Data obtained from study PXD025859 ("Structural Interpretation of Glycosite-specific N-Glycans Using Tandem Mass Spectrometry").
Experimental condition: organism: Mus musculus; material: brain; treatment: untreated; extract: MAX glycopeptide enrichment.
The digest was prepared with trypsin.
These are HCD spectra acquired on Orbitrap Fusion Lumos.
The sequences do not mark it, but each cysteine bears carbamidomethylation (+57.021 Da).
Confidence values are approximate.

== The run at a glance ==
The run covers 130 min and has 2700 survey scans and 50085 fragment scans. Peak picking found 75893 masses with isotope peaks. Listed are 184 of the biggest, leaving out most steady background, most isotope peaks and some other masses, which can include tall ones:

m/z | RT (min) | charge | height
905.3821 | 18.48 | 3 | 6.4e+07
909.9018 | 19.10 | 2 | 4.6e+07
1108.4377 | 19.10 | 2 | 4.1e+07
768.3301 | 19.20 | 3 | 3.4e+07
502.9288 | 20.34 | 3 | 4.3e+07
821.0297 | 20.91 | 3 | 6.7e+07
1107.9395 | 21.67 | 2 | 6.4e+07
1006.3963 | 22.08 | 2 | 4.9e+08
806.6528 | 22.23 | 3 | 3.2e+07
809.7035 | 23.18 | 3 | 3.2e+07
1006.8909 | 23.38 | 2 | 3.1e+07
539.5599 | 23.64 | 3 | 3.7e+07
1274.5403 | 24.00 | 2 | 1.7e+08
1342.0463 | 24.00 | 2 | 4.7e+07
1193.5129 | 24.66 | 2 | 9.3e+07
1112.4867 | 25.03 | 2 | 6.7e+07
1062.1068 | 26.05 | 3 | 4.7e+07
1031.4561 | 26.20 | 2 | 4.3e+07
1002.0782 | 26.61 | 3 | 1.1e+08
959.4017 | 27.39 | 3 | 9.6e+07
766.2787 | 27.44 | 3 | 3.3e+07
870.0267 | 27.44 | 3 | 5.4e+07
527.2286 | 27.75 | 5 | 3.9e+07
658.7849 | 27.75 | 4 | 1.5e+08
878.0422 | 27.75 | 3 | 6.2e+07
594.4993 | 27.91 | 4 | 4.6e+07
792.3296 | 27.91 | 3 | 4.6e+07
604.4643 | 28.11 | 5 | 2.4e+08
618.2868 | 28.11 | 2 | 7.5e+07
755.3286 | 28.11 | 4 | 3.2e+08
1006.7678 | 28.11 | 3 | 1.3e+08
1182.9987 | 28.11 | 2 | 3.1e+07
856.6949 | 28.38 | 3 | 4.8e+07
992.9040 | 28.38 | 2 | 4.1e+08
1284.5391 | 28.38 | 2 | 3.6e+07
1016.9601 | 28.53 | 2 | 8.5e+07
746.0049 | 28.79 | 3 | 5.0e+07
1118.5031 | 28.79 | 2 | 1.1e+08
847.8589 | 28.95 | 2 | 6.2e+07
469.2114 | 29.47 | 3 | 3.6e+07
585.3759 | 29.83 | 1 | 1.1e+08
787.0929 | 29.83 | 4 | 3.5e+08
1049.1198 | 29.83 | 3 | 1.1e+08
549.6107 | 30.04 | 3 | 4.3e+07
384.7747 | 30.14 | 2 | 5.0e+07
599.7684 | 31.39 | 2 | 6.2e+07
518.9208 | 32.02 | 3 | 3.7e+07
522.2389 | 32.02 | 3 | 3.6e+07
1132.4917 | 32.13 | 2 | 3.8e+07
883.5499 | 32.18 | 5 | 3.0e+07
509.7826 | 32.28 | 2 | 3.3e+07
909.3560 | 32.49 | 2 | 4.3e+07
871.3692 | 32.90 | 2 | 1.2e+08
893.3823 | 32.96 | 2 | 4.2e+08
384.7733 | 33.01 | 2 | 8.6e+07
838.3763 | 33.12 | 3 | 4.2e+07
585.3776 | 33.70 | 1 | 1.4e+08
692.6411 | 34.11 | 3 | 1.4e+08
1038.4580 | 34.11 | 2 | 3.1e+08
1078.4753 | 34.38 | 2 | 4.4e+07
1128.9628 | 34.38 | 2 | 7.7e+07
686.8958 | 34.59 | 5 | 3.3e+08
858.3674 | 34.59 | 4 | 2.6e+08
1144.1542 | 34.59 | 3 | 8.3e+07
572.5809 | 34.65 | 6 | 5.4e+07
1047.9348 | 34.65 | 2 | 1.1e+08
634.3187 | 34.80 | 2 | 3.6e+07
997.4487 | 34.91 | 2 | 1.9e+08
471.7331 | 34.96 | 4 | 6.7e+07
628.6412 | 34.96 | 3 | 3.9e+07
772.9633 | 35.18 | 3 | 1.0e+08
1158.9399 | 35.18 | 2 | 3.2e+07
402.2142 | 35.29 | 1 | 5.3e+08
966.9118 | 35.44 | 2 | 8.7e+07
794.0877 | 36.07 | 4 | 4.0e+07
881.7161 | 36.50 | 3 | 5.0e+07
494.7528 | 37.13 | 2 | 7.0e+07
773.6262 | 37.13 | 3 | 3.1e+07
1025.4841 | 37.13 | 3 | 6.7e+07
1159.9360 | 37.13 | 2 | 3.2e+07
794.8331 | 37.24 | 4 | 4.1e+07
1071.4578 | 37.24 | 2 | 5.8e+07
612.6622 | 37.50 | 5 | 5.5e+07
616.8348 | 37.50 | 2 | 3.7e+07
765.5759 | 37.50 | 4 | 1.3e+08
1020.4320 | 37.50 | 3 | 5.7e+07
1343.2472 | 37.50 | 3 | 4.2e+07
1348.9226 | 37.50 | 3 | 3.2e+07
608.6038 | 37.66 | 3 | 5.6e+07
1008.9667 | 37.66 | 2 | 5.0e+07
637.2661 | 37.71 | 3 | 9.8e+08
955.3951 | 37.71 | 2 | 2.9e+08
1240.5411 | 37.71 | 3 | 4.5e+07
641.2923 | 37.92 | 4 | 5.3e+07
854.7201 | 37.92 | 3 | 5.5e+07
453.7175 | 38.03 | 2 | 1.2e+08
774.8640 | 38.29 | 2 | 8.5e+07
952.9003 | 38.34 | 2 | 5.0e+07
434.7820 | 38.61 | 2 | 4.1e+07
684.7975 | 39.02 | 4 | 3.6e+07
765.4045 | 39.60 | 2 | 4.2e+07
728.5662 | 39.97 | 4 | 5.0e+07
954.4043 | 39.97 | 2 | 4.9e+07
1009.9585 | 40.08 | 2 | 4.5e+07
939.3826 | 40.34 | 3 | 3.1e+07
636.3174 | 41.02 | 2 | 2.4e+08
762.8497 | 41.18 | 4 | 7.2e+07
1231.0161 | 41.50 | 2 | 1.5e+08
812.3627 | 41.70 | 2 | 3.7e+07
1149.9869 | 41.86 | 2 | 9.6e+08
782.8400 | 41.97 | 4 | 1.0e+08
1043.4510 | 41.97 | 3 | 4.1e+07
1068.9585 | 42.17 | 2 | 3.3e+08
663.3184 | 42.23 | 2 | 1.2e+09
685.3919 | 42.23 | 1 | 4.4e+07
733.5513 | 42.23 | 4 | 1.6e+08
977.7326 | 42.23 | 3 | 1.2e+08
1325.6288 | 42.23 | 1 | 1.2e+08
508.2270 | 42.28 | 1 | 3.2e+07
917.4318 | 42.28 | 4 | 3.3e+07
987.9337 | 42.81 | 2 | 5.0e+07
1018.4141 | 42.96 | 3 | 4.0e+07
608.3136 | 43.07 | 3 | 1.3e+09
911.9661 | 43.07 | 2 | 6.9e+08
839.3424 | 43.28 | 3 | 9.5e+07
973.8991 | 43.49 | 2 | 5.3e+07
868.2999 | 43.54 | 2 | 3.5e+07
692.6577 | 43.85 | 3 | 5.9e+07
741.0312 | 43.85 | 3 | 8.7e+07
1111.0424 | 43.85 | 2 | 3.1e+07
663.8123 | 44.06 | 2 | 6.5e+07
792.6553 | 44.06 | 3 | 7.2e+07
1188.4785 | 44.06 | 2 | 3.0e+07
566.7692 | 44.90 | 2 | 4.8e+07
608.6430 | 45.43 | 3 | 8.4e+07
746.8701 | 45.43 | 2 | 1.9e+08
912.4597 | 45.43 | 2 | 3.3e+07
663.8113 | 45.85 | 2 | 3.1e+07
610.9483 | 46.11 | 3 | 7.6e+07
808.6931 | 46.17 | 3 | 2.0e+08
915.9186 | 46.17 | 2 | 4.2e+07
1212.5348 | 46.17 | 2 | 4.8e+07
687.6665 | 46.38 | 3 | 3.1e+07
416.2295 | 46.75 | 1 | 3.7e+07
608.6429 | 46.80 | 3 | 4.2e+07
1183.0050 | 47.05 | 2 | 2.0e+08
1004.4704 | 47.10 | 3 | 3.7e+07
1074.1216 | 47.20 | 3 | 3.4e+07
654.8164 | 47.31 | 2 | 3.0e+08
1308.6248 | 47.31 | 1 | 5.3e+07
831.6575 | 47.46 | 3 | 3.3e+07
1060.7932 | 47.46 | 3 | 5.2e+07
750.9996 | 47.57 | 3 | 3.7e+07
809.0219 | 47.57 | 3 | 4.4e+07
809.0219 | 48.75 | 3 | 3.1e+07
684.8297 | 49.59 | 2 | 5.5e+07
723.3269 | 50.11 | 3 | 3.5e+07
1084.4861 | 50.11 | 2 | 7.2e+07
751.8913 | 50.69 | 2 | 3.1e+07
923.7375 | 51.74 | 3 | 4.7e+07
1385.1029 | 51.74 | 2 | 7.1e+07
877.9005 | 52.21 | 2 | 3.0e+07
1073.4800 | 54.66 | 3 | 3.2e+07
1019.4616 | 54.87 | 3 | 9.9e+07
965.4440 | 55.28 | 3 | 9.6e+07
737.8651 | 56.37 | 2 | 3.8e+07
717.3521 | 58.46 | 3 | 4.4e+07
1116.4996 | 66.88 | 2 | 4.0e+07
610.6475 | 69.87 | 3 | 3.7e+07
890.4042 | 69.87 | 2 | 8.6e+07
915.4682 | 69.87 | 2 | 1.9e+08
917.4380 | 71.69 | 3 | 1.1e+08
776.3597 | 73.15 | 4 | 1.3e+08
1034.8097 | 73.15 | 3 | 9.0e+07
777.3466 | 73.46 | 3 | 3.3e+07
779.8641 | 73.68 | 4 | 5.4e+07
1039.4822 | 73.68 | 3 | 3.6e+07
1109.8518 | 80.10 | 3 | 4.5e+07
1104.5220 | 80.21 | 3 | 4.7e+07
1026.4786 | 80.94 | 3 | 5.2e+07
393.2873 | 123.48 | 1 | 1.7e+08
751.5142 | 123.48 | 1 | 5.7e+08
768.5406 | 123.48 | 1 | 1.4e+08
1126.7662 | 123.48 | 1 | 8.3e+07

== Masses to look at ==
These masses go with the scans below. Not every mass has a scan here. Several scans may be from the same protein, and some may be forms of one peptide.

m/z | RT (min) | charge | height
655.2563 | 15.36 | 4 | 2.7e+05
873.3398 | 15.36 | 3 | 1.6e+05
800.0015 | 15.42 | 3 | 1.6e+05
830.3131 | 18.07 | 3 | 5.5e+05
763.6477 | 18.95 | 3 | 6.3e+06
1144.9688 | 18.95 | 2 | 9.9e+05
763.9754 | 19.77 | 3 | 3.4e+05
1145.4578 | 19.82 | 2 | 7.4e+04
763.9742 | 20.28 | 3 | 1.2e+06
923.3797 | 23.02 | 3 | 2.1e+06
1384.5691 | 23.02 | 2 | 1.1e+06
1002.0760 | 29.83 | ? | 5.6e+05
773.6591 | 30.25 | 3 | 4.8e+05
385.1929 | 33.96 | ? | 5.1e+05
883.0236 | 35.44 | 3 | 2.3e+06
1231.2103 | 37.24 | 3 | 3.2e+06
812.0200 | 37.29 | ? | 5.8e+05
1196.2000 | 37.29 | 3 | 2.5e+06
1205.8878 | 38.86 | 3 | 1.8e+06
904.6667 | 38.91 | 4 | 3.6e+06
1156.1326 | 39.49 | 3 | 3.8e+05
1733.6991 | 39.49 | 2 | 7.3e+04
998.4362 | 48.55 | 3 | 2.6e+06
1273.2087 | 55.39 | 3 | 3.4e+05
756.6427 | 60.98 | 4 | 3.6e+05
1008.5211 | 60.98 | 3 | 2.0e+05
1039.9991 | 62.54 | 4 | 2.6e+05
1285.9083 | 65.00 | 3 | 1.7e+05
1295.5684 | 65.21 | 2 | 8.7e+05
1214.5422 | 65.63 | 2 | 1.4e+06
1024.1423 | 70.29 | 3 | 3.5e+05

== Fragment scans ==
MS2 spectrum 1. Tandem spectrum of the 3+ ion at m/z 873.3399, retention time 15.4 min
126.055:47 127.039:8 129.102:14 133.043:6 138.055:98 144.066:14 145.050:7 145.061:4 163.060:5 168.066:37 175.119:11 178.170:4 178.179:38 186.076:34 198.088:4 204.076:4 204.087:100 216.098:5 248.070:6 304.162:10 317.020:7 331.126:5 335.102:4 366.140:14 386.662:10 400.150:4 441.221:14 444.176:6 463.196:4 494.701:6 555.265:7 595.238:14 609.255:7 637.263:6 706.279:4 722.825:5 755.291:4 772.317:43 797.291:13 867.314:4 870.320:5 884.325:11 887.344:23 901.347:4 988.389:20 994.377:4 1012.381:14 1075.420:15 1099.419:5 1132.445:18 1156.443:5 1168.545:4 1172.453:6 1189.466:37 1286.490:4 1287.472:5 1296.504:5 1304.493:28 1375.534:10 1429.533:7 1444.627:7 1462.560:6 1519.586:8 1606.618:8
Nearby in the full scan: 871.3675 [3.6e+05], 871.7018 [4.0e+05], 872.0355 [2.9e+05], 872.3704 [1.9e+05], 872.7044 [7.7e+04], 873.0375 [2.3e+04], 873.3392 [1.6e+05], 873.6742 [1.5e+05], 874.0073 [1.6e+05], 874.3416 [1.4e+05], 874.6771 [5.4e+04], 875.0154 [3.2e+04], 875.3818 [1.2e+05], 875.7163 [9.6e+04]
Putative IDs:
1. KSSCSSCSQSGSADGGSTN(deam)GCNHER (prob. 99%)
From: Small G protein signaling modulator 1 (Sgsm1, Q8BPQ7)
Peak identities:
y1 175.119
y2 304.162
y3 441.221
y4 555.265
y6 772.317
y6++ 386.662
y7 887.344
y7++ 444.176
y8 988.389
y8++ 494.701
y9 1075.420
y10 1132.445
y11 1189.466
y11++ 595.238
y12 1304.493
y13 1375.534
y14 1462.560
y15 1519.586
y16 1606.618
b4 463.196
b6 637.263
b7 797.291
b8 884.325
b9 1012.381
b10 1099.419
b11 1156.443
b14 1429.533
y6-NH3 755.291
y7-NH3 870.320
y12-H2O 1286.490
y12-NH3 1287.472
b9-H2O 994.377
b13-H2O 1296.504
internal SG 145.061
internal SQ-H2O 198.088
internal SQ 216.098
internal SC 248.070
internal GSAD 331.126
internal SSC 335.102
Imm-C(cam) 133.043

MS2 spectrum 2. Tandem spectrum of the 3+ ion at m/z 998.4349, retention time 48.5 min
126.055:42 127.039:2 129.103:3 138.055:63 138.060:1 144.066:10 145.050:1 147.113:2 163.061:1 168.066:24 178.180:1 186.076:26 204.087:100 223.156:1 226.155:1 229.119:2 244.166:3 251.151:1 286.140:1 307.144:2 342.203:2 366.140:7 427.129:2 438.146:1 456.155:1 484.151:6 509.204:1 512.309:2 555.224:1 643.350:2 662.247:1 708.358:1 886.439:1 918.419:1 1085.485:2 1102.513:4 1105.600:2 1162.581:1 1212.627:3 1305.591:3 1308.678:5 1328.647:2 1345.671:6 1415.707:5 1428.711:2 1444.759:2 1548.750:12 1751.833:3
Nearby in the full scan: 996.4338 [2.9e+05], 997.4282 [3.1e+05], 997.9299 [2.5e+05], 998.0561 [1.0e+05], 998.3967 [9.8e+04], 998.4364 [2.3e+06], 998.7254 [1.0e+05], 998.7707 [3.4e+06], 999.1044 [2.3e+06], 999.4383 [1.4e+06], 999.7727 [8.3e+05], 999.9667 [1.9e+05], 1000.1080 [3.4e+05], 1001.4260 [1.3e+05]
Putative IDs:
1. VELVAMNETDPK plus an N-glycan near 1648 Da; its composition is open (prob. 90%)
From: Glutamate receptor ionotropic, NMDA 2B (Grin2b, Q01097)
Peak identities:
y1 147.113
y2 244.166
b2 229.119
b3 342.203
b5 512.309
b6 643.350
b8 886.439
b10 1102.513
y1-H2O 129.103
y2-H2O 226.155
y5-H2O++ 286.140
b10-NH3 1085.485
ox HexNAc fragment 138.055
ox HexNAc fragment 144.066
ox HexNAc-2H2O 168.066
ox HexNAc-H2O 186.076
ox HexNAc 204.087
ox HexHexNAc 366.140
Y0 1345.671
Y1 1548.750
Y2 1751.833

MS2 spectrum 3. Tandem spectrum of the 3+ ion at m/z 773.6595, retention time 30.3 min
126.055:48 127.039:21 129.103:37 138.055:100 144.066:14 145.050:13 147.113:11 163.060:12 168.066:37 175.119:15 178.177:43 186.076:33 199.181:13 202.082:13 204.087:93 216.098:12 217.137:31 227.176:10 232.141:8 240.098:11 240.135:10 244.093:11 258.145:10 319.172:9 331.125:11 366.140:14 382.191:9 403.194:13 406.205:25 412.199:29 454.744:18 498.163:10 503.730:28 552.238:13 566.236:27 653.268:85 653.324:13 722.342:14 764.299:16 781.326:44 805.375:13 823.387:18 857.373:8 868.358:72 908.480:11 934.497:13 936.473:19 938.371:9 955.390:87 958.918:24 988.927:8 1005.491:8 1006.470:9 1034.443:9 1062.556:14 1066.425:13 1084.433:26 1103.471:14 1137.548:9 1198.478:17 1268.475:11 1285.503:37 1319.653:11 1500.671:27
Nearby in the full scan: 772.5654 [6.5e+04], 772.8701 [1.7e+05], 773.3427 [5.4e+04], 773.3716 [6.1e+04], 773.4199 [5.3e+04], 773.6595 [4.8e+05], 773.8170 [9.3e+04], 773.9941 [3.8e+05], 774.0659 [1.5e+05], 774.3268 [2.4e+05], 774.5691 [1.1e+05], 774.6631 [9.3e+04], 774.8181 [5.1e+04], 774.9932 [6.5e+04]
Putative IDs:
1. MLHRDS(ph)TISNESSQSCSSGR (prob. 65%)
From: Small G protein signaling modulator 1 (Sgsm1, Q8BPQ7), if the peptide is right
Peak identities:
y1 175.119
y2 232.141
y3 319.172
y4 406.205
y5 566.236
y6 653.268
y7 781.326
y8 868.358
y9 955.390
y10 1084.433
y11 1198.478
y12 1285.503
b3 382.191
b5 653.324
b8 1034.443
y7-NH3 764.299
y9-NH3 938.371
y10-H2O 1066.425
y12-NH3 1268.475
y18-H3PO4++ 988.927
b6-H3PO4 722.342
b7-H3PO4 823.387
b7-H3PO4++ 412.199
b8-H3PO4 936.473
b9-H2O 1103.471
b9-H2O++ 552.238
b10-H3PO4 1137.548
a2 217.137
internal SN 202.082
internal SQ 216.098
internal NE 244.093
internal SNE 331.125

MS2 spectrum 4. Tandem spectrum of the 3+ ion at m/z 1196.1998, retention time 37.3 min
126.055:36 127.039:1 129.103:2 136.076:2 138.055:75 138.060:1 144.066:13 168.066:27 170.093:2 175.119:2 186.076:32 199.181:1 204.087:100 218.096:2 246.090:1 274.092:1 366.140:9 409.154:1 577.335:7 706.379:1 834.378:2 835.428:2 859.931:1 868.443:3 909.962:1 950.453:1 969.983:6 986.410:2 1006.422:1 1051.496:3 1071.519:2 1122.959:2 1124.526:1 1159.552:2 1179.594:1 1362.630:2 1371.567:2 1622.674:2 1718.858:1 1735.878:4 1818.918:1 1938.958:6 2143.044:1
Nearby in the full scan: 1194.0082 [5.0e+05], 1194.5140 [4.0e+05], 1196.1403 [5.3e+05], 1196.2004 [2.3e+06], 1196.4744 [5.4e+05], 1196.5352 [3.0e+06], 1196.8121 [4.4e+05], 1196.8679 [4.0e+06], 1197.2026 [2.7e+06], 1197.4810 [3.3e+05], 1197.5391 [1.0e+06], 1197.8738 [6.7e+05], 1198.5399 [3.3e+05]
Putative IDs:
1. IISENKTDEEPGYIK, glycosylated (about 1851 Da of glycan, composition uncertain) (prob. 90%)
From: Glutamate receptor ionotropic, NMDA 2B (Grin2b, Q01097)
Peak identities:
y5 577.335
y6 706.379
y7 835.428
y8 950.453
y9 1051.496
y10 1179.594
b10 1159.552
y1-H2O 129.103
a2 199.181
ox HexNAc fragment 138.055
ox HexNAc fragment 144.066
ox HexNAc-2H2O 168.066
ox HexNAc-H2O 186.076
ox HexNAc 204.087
ox HexHexNAc 366.140
Y0++ 868.443
Y1++ 969.983
Y2++ 1071.519
Y0 1735.878
Y1 1938.958
Imm-Y 136.076

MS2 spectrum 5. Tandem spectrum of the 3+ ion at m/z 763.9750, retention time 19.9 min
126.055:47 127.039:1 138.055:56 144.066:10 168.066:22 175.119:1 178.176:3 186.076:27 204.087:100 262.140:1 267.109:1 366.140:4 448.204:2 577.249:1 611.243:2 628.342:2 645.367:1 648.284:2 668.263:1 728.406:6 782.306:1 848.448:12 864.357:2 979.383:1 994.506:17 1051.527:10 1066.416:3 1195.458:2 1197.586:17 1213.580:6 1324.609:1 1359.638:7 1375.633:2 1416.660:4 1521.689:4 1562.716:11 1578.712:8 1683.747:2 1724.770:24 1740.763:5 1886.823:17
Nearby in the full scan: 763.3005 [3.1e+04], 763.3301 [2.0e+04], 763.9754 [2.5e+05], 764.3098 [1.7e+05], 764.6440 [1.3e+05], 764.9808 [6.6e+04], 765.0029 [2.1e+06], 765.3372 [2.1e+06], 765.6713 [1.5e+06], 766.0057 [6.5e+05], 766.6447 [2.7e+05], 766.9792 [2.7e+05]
Putative IDs:
1. HQ(deam)SEQGNQGQESDSEAEGEDK (prob. 85%)
From: SPARC-like protein 1 (Sparcl1, P70663)
Peak identities:
y2 262.140
y4 448.204
y5 577.249
y6 648.284
y8 864.357
y9 979.383
y10 1066.416
y11 1195.458
b2 267.109
b5 611.243
b6 668.263
b7 782.306

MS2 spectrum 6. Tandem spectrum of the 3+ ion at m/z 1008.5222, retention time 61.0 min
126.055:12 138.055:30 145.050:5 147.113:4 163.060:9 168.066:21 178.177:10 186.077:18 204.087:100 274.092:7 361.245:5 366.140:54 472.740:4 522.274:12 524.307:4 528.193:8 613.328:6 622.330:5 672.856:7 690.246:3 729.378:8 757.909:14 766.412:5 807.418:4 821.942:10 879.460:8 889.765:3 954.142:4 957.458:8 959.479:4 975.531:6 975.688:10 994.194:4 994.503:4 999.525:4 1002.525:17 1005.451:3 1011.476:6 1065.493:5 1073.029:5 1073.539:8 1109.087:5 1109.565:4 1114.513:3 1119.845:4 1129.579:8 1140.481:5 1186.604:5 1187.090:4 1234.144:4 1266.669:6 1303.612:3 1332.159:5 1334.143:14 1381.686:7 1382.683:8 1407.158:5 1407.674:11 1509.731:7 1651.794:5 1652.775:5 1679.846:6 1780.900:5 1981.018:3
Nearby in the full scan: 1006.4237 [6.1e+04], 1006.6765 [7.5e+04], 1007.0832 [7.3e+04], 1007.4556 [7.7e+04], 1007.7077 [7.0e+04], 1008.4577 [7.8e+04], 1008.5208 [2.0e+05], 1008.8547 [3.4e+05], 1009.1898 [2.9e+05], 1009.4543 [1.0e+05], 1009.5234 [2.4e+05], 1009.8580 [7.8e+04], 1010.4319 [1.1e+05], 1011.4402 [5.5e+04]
Putative IDs:
1. RPTVESHHVSITGLQDCVQLNQYTLK (prob. 99%)
From: Calcium/calmodulin-dependent protein kinase kinase 2 (Camkk2, Q8C078)
Peak identities:
y1 147.113
y3 361.245
y4 524.307
y6 766.412
y10 1266.669
y11 1381.686
y12 1509.731
y14 1679.846
y15 1780.900
y17 1981.018
y19++ 1109.087
b7 807.418
b8++ 472.740
b9++ 522.274
b11++ 622.330
b12++ 672.856
b14++ 757.909
b15++ 821.942
b16++ 879.460
b17++ 959.479
b19++ 1073.029
b20++ 1129.579
b21++ 1186.604
b23++ 1332.159
b24++ 1382.683
b11-H2O++ 613.328
p-H2O+++ 1002.525
b19++ isotope 1073.539

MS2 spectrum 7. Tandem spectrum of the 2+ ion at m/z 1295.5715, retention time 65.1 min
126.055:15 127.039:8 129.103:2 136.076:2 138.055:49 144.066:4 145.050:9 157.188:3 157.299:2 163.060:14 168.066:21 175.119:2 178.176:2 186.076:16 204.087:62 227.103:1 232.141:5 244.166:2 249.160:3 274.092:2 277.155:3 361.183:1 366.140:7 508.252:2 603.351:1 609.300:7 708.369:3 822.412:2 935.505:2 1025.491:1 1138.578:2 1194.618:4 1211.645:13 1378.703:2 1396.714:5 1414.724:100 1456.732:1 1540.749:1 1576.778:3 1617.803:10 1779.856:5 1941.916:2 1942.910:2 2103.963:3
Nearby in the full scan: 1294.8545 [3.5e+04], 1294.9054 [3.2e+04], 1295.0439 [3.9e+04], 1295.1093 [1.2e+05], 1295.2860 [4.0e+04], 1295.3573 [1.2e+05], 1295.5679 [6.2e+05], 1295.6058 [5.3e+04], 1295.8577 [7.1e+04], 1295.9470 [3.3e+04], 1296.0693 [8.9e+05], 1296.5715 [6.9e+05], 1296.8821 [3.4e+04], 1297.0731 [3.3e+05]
Putative IDs:
1. YLINVTFEGR with an N-glycan of about 1378 Da, composition not settled (prob. 90%)
From: Glutamate receptor ionotropic, NMDA 2B (Grin2b, Q01097)
Peak identities:
y1 175.119
y2 232.141
y3 361.183
y4 508.252
y5 609.300
y6 708.369
y7 822.412
b2 277.155
b5 603.351
a2 249.160
ox HexNAc fragment 138.055
ox HexNAc fragment 144.066
ox HexNAc-2H2O 168.066
ox HexNAc-H2O 186.076
ox HexNAc 204.087
ox HexHexNAc 366.140
Y0 1211.645
Y1 1414.724
Y2 1617.803
Y3 1779.856
Y4 1941.916
Y5 2103.963
Imm-Y 136.076
Y4 isotope 1942.910

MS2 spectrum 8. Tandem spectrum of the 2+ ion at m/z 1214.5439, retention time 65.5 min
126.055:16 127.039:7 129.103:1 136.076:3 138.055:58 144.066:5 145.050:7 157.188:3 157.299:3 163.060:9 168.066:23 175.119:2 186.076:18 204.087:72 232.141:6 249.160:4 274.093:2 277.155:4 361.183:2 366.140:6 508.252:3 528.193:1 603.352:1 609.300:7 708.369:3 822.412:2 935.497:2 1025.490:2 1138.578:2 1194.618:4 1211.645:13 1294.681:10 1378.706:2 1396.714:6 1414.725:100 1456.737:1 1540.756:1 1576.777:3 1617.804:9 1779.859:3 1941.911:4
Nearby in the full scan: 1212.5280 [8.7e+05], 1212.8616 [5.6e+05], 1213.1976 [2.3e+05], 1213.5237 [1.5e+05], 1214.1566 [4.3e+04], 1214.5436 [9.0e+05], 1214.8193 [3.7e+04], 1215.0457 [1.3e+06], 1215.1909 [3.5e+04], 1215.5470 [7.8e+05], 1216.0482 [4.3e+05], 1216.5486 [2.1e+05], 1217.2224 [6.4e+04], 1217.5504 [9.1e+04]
Putative IDs:
1. YLIN(HexNAc2Hex5)VTFEGR (prob. 90%)
From: Glutamate receptor ionotropic, NMDA 2B (Grin2b, Q01097)
Peak identities:
y1 175.119
y2 232.141
y3 361.183
y4 508.252
y5 609.300
y6 708.369
y7 822.412
y8 935.497
b2 277.155
b5 603.352
a2 249.160
ox HexNAc fragment 138.055
ox HexNAc fragment 144.066
ox HexNAc-2H2O 168.066
ox HexNAc-H2O 186.076
ox HexNAc 204.087
ox HexHexNAc 366.140
ox Hex2HexNAc 528.193
Y0 1211.645
Y1 1414.725
Y2 1617.804
Y3 1779.859
Y4 1941.911
Imm-Y 136.076

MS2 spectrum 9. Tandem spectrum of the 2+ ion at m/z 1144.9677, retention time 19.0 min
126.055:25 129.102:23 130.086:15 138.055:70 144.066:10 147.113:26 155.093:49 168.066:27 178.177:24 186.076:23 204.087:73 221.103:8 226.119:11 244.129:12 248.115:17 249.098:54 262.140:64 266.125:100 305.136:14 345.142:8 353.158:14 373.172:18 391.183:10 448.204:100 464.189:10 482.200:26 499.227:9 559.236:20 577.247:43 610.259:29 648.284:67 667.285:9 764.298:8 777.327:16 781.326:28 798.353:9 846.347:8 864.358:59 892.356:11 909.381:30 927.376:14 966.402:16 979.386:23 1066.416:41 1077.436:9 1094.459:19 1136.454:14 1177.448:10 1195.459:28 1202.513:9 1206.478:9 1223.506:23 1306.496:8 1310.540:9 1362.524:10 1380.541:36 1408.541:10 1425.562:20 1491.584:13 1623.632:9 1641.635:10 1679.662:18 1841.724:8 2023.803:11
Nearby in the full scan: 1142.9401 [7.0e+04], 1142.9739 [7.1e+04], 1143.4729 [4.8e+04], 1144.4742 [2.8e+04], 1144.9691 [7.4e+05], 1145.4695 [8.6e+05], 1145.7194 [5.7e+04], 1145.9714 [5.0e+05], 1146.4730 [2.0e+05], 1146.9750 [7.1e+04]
Against scan 5, this peptide measures about 0.98 Da lighter. The peaks in common include that scan's y2, y4, y5, y6, y8, y9, y10 and y11. Moved by the same mass: scan 5's b2 to 266.125, b5 to 610.259, b6 to 667.285, b7 to 781.326.
Putative IDs:
1. HQSEQGNQGQESDSEAEGEDK (prob. 99%)
From: SPARC-like protein 1 (Sparcl1, P70663)
Peak identities:
y1 147.113
y2 262.140
y3 391.183
y4 448.204
y5 577.247
y6 648.284
y7 777.327
y8 864.358
y9 979.386
y10 1066.416
y11 1195.459
y13 1380.541
y16 1679.662
y19 2023.803
b2 266.125
b3 353.158
b4 482.200
b5 610.259
b6 667.285
b7 781.326
b8 909.381
b9 966.402
b10 1094.459
b11 1223.506
b12 1310.540
b13 1425.562
b15 1641.635
b17 1841.724
y1-H2O 129.102
y1-NH3 130.086
y2-H2O 244.129
y3-H2O 373.172
y5-H2O 559.236
y8-H2O 846.347
y11-H2O 1177.448
y12-NH3 1306.496
y13-H2O 1362.524
y14-NH3 1491.584
b2-H2O 248.115
b2-NH3 249.098
b4-H2O 464.189
b7-NH3 764.298
b8-NH3 892.356
b10-NH3 1077.436
b11-NH3 1206.478
b13-NH3 1408.541
b15-H2O 1623.632
p-NH3++ 1136.454
internal QSE 345.142

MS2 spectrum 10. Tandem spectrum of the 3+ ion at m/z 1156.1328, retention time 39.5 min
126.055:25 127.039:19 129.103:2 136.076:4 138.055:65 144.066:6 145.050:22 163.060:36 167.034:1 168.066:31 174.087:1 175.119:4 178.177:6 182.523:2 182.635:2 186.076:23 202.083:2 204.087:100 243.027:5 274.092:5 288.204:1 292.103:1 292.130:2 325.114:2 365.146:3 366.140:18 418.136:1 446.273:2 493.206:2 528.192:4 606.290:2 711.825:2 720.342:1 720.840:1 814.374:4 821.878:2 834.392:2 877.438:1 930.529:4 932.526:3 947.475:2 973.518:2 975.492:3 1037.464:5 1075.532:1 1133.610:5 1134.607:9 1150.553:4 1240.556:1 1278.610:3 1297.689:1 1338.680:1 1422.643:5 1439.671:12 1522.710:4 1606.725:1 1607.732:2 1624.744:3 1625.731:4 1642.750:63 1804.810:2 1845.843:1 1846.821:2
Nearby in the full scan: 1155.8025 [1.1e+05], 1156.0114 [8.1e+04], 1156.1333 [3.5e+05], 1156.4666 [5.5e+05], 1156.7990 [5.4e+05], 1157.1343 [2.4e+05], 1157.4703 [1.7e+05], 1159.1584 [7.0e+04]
Putative IDs:
1. NSYQLCNNGTLR, glycosylated (about 2027 Da of glycan, composition uncertain) (prob. 90%)
From: Teneurin-2 (Tenm2, Q9WTS5)
Peak identities:
y1 175.119
y2 288.204
y4 446.273
y7 834.392
y8 947.475
y9 1075.532
b2 202.083
b3 365.146
b4 493.206
b5 606.290
a2 174.087
ox HexNAc fragment 138.055
ox HexNAc fragment 144.066
ox HexNAc-2H2O 168.066
ox HexNAc-H2O 186.076
ox HexNAc 204.087
ox HexHexNAc 366.140
ox Hex2HexNAc 528.192
Y0++ 720.342
Y1++ 821.878
Y0 1439.671
Y1 1642.750
Y2 1845.843
internal YQ 292.130
Imm-Y 136.076
Y0++ isotope 720.840

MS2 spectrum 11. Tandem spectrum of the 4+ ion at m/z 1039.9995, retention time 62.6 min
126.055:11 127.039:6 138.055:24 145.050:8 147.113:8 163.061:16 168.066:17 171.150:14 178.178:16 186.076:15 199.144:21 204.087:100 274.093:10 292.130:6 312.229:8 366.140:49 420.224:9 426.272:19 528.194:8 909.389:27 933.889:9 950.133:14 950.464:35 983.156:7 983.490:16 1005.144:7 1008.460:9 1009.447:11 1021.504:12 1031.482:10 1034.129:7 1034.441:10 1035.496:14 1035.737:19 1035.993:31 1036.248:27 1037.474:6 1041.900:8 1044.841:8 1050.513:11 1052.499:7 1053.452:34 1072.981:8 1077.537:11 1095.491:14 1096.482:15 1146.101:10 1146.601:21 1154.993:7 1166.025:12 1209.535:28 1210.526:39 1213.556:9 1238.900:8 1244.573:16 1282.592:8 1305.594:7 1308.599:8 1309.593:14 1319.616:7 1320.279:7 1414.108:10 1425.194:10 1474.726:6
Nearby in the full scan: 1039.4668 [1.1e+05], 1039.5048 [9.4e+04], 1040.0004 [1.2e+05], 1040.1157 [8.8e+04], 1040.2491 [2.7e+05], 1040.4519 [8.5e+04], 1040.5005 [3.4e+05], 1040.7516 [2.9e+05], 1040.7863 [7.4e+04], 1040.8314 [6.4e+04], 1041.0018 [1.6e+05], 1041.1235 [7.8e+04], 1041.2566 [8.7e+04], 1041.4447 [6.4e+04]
Putative IDs:
1. VVLNPVNAGQPLHASSHQLVDNPGCN(deam)EVNSVNCNTSWK (prob. 50%)
2. VVLNPVN(deam)AGQPLHASSHQLVDNPGCNEVNSVNCNTSWK (prob. 10%)
3. VVLNPVNAGQPLHASSHQLVDN(deam)PGCNEVNSVNCNTSWK (prob. 10%)
4. VVLNPVNAGQPLHASSHQ(deam)LVDNPGCNEVNSVNCNTSWK (prob. 5%)
The fragments leave the site open.
From: Inositol 1,4,5-trisphosphate-gated calcium channel ITPR1 (Itpr1, P11881), if the peptide is right
Peak identities under the best match:
y1 147.113
y3 420.224
y7 909.389
y8 1008.460
y9 1095.491
y10 1209.535
y11 1308.599
y16++ 933.889
y34+++ 1244.573
y35+++ 1282.592
y36+++ 1320.279
b2 199.144
b3 312.229
b4 426.272
b22++ 1146.101
b27++ 1425.194
b27+++ 950.464
b28++ 1474.726
b28+++ 983.490
b29+++ 1021.504
b30+++ 1050.513
a2 171.150
p-H2O++++ 1035.496
p-NH3++++ 1035.737
p-NH3++++ isotope 1035.993
p-NH3++++ 2nd isotope 1036.248
b22++ isotope 1146.601

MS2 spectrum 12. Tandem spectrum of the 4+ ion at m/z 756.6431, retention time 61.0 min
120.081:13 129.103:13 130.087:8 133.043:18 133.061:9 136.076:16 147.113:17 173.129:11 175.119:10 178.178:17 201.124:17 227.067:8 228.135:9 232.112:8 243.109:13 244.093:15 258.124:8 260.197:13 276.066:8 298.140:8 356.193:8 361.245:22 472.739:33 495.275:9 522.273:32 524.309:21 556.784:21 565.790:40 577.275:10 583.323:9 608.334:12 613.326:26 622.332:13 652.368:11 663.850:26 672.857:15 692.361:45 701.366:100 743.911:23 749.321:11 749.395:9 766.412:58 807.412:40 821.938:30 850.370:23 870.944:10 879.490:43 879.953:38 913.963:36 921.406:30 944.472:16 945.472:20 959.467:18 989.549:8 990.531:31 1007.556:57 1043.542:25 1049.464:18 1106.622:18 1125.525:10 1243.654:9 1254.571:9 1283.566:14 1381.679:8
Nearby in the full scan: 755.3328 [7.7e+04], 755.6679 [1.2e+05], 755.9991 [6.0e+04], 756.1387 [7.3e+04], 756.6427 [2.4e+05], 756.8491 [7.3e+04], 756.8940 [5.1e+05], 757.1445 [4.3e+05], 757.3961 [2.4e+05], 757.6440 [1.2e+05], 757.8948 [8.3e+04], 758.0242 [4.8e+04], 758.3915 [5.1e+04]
The same neutral mass as scan 6, at another charge and at about the same time. Recurring here: scan 6's b12++, b15++, b17++, y1, y3, y4, y6 and y11.
Putative IDs:
1. RPTVESHHVSITGLQDCVQLNQYTLK (prob. 99%)
From: Calcium/calmodulin-dependent protein kinase kinase 2 (Camkk2, Q8C078)
Peak identities:
y1 147.113
y2 260.197
y3 361.245
y4 524.309
y5 652.368
y6 766.412
y7 879.490
y8 1007.556
y9 1106.622
y11 1381.679
b5 583.323
b7 807.412
b8 944.472
b8++ 472.739
b9 1043.542
b9++ 522.273
b10++ 565.790
b11 1243.654
b11++ 622.332
b12++ 672.857
b13++ 701.366
b15++ 821.938
b17++ 959.467
y1-H2O 129.103
y1-NH3 130.087
y8-H2O 989.549
y8-NH3 990.531
y8-H2O++ 495.275
b10-H2O++ 556.784
b11-H2O++ 613.326
b12-H2O++ 663.850
b13-H2O++ 692.361
b16-NH3++ 870.944
internal TV-CO 173.129
internal TV 201.124
internal VQ 228.135
internal NQ 243.109
internal QD 244.093
internal DC 276.066
internal QLN 356.193
Imm-C(cam) 133.043
Imm-Y 136.076

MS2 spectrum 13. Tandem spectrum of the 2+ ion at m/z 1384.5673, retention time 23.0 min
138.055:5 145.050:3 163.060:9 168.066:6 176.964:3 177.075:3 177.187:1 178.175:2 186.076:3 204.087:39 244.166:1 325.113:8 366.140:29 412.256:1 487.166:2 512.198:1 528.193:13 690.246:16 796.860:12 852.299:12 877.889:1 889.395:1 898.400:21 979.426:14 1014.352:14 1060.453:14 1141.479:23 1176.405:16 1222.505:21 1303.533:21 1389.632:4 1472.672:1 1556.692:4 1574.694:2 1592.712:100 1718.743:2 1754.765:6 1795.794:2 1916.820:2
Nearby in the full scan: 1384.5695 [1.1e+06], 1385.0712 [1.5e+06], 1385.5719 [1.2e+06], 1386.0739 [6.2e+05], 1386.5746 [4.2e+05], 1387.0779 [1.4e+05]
Putative IDs:
1. VETGENCTSPAPK carrying about 1378 Da of N-glycan of unsettled composition (prob. 90%)
From: Inositol 1,4,5-trisphosphate-gated calcium channel ITPR1 (Itpr1, P11881)
Peak identities:
y2 244.166
y4 412.256
y10 1060.453
ox HexNAc fragment 138.055
ox HexNAc-2H2O 168.066
ox HexNAc-H2O 186.076
ox HexNAc 204.087
ox HexHexNAc 366.140
ox Hex2HexNAc 528.193
Y1++ 796.860
Y2++ 898.400
Y3++ 979.426
Y5++ 1141.479
Y0 1389.632
Y1 1592.712
Y2 1795.794

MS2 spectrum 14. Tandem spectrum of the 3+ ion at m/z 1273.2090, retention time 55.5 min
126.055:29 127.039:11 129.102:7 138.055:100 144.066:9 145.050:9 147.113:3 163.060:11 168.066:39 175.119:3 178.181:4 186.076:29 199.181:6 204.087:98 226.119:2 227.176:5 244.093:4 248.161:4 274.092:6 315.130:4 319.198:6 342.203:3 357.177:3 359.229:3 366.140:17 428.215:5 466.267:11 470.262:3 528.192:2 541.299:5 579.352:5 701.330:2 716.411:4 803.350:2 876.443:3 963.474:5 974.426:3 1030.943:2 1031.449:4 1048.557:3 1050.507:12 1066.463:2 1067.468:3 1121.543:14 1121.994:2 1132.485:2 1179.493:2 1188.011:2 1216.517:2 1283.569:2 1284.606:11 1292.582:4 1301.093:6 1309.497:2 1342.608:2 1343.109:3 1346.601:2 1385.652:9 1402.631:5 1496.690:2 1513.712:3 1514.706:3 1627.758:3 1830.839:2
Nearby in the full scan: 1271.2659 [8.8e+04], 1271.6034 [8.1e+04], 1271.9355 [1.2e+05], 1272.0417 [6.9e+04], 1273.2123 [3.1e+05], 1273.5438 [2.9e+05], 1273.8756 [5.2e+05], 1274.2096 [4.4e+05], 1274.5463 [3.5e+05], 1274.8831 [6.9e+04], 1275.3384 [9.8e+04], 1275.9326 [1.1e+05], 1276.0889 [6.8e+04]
Putative IDs:
1. ILDQACGTDNQTYASSCHLFATK plus an N-glycan near 1216 Da; its composition is open (prob. 90%)
From: SPARC-like protein 1 (Sparcl1, P70663)
Peak identities:
y1 147.113
y2 248.161
y3 319.198
y4 466.267
y5 579.352
y6 716.411
y7 876.443
y8 963.474
y9 1050.507
y10 1121.543
y11 1284.606
y12 1385.652
y13 1513.712
y14 1627.758
y18++ 1030.943
y19++ 1066.463
y21++ 1188.011
b2 227.176
b3 342.203
b4 470.262
b5 541.299
b6 701.330
b9 974.426
b11 1216.517
y1-H2O 129.102
y13-NH3 1496.690
y21-NH3++ 1179.493
a2 199.181
ox HexNAc fragment 138.055
ox HexNAc fragment 144.066
ox HexNAc-2H2O 168.066
ox HexNAc-H2O 186.076
ox HexNAc 204.087
ox HexHexNAc 366.140
ox Hex2HexNAc 528.192
Y0++ 1301.093
Y1++ 1402.631
internal DQ 244.093
internal DQA 315.130
internal LDQ 357.177
internal LDQA 428.215
y18++ isotope 1031.449
y13 isotope 1514.706

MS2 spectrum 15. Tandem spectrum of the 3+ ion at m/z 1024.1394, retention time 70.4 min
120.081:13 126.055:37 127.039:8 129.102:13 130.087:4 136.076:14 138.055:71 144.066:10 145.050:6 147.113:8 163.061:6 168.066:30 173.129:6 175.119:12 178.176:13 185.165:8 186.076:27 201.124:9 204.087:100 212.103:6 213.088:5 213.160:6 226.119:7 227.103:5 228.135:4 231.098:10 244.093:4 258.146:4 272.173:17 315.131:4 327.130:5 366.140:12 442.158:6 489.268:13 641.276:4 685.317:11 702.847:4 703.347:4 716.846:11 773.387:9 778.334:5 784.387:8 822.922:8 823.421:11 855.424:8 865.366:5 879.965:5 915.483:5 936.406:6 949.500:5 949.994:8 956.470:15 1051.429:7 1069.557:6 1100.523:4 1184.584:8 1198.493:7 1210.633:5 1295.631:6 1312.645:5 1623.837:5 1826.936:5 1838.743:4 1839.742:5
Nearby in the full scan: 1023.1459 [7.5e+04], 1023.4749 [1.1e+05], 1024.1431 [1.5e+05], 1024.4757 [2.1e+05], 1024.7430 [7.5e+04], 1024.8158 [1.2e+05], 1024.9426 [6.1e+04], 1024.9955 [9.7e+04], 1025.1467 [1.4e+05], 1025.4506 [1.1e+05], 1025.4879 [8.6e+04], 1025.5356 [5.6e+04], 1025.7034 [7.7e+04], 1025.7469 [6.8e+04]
Putative IDs:
1. TEFSGSNSSSETVLSSSAQDITAVNSSSYK (prob. 90%)
From: Nuclear pore complex protein Nup153 (Nup153, E9Q3G8)
Peak identities:
y1 147.113
y6 685.317
y7 784.387
y8 855.424
y9 956.470
y10 1069.557
y11 1184.584
y12 1312.645
b2 231.098
y1-H2O 129.102
y1-NH3 130.087
b2-H2O 213.088
Imm-F 120.081
Imm-Y 136.076

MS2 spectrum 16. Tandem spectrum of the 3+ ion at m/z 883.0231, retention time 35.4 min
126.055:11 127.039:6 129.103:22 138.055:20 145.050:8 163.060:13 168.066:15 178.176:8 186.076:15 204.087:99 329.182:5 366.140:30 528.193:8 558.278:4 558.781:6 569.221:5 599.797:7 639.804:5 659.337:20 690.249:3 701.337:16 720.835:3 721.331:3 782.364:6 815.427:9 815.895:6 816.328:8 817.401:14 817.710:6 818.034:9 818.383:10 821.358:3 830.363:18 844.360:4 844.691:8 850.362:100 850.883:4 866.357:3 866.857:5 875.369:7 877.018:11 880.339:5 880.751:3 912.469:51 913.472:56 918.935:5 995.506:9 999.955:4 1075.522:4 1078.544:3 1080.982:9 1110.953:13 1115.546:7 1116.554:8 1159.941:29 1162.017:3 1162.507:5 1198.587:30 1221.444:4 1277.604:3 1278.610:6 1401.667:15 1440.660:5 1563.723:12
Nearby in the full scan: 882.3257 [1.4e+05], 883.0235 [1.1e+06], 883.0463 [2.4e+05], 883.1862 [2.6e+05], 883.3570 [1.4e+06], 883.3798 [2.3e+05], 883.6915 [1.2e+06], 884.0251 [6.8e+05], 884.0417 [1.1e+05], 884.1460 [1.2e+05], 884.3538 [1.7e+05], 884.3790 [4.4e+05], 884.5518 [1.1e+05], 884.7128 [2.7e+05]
Putative IDs: no reliable match

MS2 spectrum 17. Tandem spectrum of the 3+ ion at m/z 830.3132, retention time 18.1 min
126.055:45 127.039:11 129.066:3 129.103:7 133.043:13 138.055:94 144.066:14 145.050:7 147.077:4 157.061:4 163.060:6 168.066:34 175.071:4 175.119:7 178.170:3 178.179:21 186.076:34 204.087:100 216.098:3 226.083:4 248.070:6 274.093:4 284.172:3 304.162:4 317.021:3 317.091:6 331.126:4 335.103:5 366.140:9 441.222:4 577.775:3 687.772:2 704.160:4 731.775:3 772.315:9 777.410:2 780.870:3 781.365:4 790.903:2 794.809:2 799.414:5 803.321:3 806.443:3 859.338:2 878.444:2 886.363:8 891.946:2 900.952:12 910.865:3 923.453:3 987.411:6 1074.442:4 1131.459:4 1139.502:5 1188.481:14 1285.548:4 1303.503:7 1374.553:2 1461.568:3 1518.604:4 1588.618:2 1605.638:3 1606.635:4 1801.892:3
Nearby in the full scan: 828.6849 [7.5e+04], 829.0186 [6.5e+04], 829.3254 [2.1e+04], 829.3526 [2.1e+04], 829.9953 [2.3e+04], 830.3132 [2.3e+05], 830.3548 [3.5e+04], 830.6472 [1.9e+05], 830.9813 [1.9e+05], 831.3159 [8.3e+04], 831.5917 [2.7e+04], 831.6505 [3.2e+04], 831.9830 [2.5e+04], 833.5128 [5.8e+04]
Relative to scan 1, this peptide measures about 129.08 Da lighter. Recurring here: that scan's y1, y2, y3 and y6.
Putative IDs:
1. SSCSSCSQSGSADGGSTNGCNHER (prob. 99%)
From: Small G protein signaling modulator 1 (Sgsm1, Q8BPQ7)
Peak identities:
y1 175.119
y2 304.162
y3 441.222
y6 772.315
y7 886.363
y8 987.411
y9 1074.442
y10 1131.459
y11 1188.481
y12 1303.503
y13 1374.553
y13++ 687.772
y14 1461.568
y15 1518.604
y16 1605.638
y16++ 803.321
y18++ 910.865
b2 175.071
b3 335.103
y16-NH3 1588.618
y16-NH3++ 794.809
b2-H2O 157.061
b3-H2O 317.091
a2 147.077
Imm-C(cam) 133.043
y16 isotope 1606.635

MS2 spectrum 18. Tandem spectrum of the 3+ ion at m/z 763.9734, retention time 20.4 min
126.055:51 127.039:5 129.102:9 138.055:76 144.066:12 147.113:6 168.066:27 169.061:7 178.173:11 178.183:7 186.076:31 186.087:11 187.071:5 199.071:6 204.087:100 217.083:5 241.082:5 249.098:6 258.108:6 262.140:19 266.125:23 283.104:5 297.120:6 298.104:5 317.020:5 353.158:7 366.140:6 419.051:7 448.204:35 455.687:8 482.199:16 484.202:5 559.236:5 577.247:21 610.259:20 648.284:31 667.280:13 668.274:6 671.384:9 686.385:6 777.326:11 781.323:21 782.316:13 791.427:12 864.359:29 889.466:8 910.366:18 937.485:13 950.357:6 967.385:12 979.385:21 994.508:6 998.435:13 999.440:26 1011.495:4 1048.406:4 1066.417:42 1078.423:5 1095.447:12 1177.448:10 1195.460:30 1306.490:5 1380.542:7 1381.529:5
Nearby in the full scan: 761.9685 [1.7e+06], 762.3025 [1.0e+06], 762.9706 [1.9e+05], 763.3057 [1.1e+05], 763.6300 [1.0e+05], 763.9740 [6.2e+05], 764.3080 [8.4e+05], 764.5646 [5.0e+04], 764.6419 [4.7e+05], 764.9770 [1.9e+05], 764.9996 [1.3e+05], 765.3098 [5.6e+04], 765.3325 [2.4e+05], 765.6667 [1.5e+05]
Same precursor as scan 5 and at about the same time. A modification may sit on another residue here, which would move the fragments between the two sites. The peaks in common include scan 5's y2, y4, y5, y6, y8, y9, y10 and y11.
Putative IDs:
1. HQSEQGNQ(deam)GQESDSEAEGEDK (prob. 65%)
2. HQSEQGN(deam)QGQESDSEAEGEDK (prob. 35%)
The fragments leave the site open.
From: SPARC-like protein 1 (Sparcl1, P70663)
Peak identities under the best match:
y1 147.113
y2 262.140
y4 448.204
y5 577.247
y6 648.284
y7 777.326
y8 864.359
y9 979.385
y10 1066.417
y11 1195.460
y13 1380.542
b2 266.125
b3 353.158
b4 482.199
b5 610.259
b6 667.280
b7 781.323
b8 910.366
b8++ 455.687
b9 967.385
b9++ 484.202
b10 1095.447
b18++ 950.357
y1-H2O 129.102
y5-H2O 559.236
y10-H2O 1048.406
y11-H2O 1177.448
y12-NH3 1306.490
b2-NH3 249.098
b5-NH3++ 297.120
b10-NH3 1078.423
internal QG 186.087
internal Q(deam)G 187.071
internal SE-H2O 199.071
internal SE 217.083
internal EQ 258.108

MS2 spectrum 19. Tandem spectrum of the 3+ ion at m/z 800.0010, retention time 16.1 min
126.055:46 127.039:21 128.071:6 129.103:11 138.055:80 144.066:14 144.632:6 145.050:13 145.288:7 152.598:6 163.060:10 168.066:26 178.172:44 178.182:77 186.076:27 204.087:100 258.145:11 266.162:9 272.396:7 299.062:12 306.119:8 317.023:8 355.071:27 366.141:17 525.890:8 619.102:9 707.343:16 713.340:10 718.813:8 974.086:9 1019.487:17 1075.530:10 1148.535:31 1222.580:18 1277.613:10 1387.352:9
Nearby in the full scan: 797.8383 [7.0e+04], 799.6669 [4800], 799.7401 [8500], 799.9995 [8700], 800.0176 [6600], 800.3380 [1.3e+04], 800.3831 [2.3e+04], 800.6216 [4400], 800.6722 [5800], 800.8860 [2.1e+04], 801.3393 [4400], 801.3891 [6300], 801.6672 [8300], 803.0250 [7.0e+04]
Putative IDs: not identified

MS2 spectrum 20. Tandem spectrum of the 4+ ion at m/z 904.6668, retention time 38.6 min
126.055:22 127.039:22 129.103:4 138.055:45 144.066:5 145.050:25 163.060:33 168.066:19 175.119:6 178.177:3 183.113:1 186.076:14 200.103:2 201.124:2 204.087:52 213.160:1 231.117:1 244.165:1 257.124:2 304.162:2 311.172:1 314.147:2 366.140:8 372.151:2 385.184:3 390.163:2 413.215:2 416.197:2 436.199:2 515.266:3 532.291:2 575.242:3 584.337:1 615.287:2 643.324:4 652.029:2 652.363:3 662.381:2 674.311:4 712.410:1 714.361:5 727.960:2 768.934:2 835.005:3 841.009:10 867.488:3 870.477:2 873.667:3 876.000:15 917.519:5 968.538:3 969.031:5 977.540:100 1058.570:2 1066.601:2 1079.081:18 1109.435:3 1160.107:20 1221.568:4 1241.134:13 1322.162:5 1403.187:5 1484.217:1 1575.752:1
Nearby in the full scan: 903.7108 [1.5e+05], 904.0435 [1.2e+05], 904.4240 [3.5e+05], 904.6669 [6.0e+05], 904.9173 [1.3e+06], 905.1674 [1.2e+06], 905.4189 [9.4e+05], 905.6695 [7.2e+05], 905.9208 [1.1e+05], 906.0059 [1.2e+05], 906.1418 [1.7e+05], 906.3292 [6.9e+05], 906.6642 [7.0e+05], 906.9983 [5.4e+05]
Putative IDs:
1. LTN(HexNAc2Hex9)VTRPTGVVTSLHR (prob. 90%)
From: Teneurin-2 (Tenm2, Q9WTS5)
Peak identities:
y1 175.119
y6 712.410
y10 1066.601
y12++ 662.381
y14++ 768.934
b3-H2O 311.172
ox HexNAc fragment 138.055
ox HexNAc fragment 144.066
ox HexNAc-2H2O 168.066
ox HexNAc-H2O 186.076
ox HexNAc 204.087
ox HexHexNAc 366.140
Y0+++ 584.337
Y1+++ 652.029
Y0++ 876.000
Y1++ 977.540
Y2++ 1079.081
Y3++ 1160.107
Y4++ 1241.134
Y5++ 1322.162
internal VT-H2O 183.113
internal VT 201.124
Y1+++ isotope 652.363

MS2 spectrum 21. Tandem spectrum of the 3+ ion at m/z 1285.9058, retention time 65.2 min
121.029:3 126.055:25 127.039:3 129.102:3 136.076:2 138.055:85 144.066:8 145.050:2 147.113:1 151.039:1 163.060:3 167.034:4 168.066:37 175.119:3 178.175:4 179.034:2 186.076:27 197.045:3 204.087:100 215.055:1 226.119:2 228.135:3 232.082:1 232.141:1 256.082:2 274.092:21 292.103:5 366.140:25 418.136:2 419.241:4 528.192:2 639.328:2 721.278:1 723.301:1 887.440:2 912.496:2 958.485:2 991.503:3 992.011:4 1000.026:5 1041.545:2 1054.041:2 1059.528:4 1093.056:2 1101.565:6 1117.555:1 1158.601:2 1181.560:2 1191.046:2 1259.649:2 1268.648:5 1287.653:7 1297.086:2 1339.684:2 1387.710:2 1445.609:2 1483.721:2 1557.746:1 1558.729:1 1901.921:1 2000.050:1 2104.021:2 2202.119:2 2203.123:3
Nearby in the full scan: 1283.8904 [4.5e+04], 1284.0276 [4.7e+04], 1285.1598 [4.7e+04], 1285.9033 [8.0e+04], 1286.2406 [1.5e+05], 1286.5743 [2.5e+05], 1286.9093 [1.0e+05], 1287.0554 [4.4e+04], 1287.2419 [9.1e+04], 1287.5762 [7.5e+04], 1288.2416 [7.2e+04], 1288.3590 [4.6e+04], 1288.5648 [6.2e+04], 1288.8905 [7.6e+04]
Putative IDs:
1. VGVNKNQTVTATFGYPFR with an N-glycan of about 1857 Da, composition not settled (prob. 90%)
From: Synaptophysin-like protein 1 (Sypl1, O09117)
Peak identities:
y1 175.119
y3 419.241
y5 639.328
y7 887.440
y8 958.485
y9 1059.528
y10 1158.601
y11 1259.649
y12 1387.710
y13-H2O 1483.721
a2 129.102
ox HexNAc fragment 138.055
ox HexNAc fragment 144.066
ox HexNAc-2H2O 168.066
ox HexNAc-H2O 186.076
ox HexNAc 204.087
ox NeuAc-H2O 274.092
ox NeuAc 292.103
ox HexHexNAc 366.140
ox Hex2HexNAc 528.192
Y0++ 1000.026
Y1++ 1101.565
Y1 2202.119
Imm-Y 136.076
Y1 isotope 2203.123

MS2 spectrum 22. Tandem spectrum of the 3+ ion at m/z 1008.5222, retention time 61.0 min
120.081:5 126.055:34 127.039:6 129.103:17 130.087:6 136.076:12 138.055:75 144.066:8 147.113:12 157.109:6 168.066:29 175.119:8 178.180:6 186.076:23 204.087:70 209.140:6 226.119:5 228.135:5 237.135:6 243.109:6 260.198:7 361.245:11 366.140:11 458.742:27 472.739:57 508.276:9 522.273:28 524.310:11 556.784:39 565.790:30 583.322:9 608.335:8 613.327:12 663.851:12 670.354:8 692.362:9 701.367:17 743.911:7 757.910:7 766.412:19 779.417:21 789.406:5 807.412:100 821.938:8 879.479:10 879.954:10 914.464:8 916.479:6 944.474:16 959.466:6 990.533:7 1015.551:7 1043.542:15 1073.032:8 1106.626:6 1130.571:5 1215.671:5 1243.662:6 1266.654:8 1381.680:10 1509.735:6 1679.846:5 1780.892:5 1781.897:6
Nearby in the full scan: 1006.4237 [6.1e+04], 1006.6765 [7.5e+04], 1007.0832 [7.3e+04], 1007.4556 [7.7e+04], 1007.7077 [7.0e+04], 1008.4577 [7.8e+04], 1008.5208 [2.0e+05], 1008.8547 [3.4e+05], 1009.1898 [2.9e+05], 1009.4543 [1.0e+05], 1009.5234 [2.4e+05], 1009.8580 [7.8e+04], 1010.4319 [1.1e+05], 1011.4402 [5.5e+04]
The same precursor as scan 6 and at about the same time. Shared peaks include that scan's y3, y4, y6, y10, y11, y12, y14 and y15.
Putative IDs:
1. RPTVESHHVSITGLQDCVQLNQYTLK (prob. 99%)
From: Calcium/calmodulin-dependent protein kinase kinase 2 (Camkk2, Q8C078)
Peak identities:
y1 147.113
y2 260.198
y3 361.245
y4 524.310
y6 766.412
y9 1106.626
y10 1266.654
y11 1381.680
y12 1509.735
y14 1679.846
y15 1780.892
b5 583.322
b6 670.354
b7 807.412
b8 944.474
b8++ 472.739
b9 1043.542
b9++ 522.273
b10 1130.571
b10++ 565.790
b11 1243.662
b13++ 701.367
b14++ 757.910
b15++ 821.938
b17++ 959.466
b19++ 1073.032
y1-H2O 129.103
y1-NH3 130.087
y8-NH3 990.533
b2-NH3 237.135
b7-H2O 789.406
b10-H2O++ 556.784
b11-H2O++ 613.327
b12-H2O++ 663.851
b13-H2O++ 692.362
a7 779.417
a8 916.479
a9 1015.551
internal VQ 228.135
internal NQ 243.109
Imm-Y 136.076
y15 isotope 1781.897

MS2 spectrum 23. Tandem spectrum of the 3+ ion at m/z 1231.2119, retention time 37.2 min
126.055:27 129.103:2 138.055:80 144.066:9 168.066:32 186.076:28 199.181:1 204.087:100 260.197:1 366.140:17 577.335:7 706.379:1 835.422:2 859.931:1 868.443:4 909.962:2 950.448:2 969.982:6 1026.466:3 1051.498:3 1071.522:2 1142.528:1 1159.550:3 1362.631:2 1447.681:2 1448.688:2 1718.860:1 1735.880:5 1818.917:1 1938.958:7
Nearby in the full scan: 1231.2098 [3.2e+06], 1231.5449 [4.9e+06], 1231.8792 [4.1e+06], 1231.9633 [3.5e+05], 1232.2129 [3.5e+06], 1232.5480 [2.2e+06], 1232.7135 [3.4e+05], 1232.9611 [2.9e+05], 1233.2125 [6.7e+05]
Putative IDs:
1. IISENKTDEEPGYIK plus an N-glycan near 1956 Da; its composition is open (prob. 90%)
From: Glutamate receptor ionotropic, NMDA 2B (Grin2b, Q01097)
Peak identities:
y2 260.197
y5 577.335
y6 706.379
y7 835.422
y8 950.448
y9 1051.498
b10 1159.550
y1-H2O 129.103
b10-NH3 1142.528
a2 199.181
ox HexNAc fragment 138.055
ox HexNAc fragment 144.066
ox HexNAc-2H2O 168.066
ox HexNAc-H2O 186.076
ox HexNAc 204.087
ox HexHexNAc 366.140
Y0++ 868.443
Y1++ 969.982
Y2++ 1071.522
Y0 1735.880
Y1 1938.958

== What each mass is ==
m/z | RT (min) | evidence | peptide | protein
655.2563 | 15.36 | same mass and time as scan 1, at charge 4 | KSSCSSCSQSGSADGGSTN(deam)GCNHER | Sgsm1
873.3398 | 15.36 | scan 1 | KSSCSSCSQSGSADGGSTN(deam)GCNHER | Sgsm1
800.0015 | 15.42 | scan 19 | no label | -
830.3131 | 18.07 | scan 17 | SSCSSCSQSGSADGGSTNGCNHER | Sgsm1
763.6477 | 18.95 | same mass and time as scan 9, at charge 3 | HQSEQGNQGQESDSEAEGEDK | Sparcl1
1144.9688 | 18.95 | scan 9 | HQSEQGNQGQESDSEAEGEDK | Sparcl1
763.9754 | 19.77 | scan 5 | HQ(deam)SEQGNQGQESDSEAEGEDK | Sparcl1
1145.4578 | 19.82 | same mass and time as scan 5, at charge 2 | HQ(deam)SEQGNQGQESDSEAEGEDK | Sparcl1
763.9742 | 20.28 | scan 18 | HQSEQGNQ(deam)GQESDSEAEGEDK (site uncertain) | Sparcl1
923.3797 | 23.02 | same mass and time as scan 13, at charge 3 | VETGENCTSPAPK plus an N-glycan near 1378 Da; its composition is open | Itpr1
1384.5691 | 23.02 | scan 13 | VETGENCTSPAPK with an N-glycan of about 1378 Da, composition not settled | Itpr1
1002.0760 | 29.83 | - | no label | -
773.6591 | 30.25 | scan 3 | MLHRDS(ph)TISNESSQSCSSGR (uncertain) | Sgsm1, if the peptide is right
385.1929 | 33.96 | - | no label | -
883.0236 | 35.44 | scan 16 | no label | -
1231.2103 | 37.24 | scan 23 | IISENKTDEEPGYIK, glycosylated (about 1956 Da of glycan, composition uncertain) | Grin2b
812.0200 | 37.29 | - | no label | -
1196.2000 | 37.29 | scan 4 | IISENKTDEEPGYIK, glycosylated (about 1851 Da of glycan, composition uncertain) | Grin2b
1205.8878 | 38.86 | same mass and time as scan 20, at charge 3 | LTN(HexNAc2Hex9)VTRPTGVVTSLHR | Tenm2
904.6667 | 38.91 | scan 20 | LTN(HexNAc2Hex9)VTRPTGVVTSLHR | Tenm2
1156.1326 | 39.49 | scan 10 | NSYQLCNNGTLR with an N-glycan of about 2027 Da, composition not settled | Tenm2
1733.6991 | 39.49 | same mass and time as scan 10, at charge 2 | NSYQLCNNGTLR with an N-glycan of about 2027 Da, composition not settled | Tenm2
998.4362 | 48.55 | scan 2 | VELVAMNETDPK carrying about 1648 Da of N-glycan of unsettled composition | Grin2b
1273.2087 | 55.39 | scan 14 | ILDQACGTDNQTYASSCHLFATK plus an N-glycan near 1216 Da; its composition is open | Sparcl1
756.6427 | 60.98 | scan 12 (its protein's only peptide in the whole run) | RPTVESHHVSITGLQDCVQLNQYTLK | Camkk2 (rests on one peptide)
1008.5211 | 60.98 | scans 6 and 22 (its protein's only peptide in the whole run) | RPTVESHHVSITGLQDCVQLNQYTLK | Camkk2 (rests on one peptide)
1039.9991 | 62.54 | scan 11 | VVLNPVNAGQPLHASSHQLVDNPGCN(deam)EVNSVNCNTSWK (only a guess) | Itpr1, if the peptide is right
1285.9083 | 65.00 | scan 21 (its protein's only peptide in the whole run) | VGVNKNQTVTATFGYPFR, glycosylated (about 1857 Da of glycan, composition uncertain) | Sypl1 (rests on one peptide)
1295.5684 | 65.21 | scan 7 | YLINVTFEGR, glycosylated (about 1378 Da of glycan, composition uncertain) | Grin2b
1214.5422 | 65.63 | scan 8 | YLIN(HexNAc2Hex5)VTFEGR | Grin2b
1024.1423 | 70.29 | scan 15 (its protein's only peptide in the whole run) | TEFSGSNSSSETVLSSSAQDITAVNSSSYK | Nup153 (rests on one peptide)

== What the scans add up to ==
- Scans 1 and 17: 2 peptides of Small G protein signaling modulator 1 (Sgsm1, Q8BPQ7). These scans cover residues 453-477 of its 1093 residues. Scan 3 may belong here too.
- Scans 2, 4, 7, 8 and 23: 3 peptides of Glutamate receptor ionotropic, NMDA 2B (Grin2b, Q01097). These scans cover residues 68-79, 338-347 and 440-454 of its 1482 residues.
- Scans 5, 9, 14 and 18: 2 peptides of SPARC-like protein 1 (Sparcl1, P70663). These scans cover residues 259-279 and 453-475 of its 650 residues.
- Scans 10 and 20: 2 peptides of Teneurin-2 (Tenm2, Q9WTS5). These scans cover residues 1700-1715 and 1756-1767 of its 2764 residues.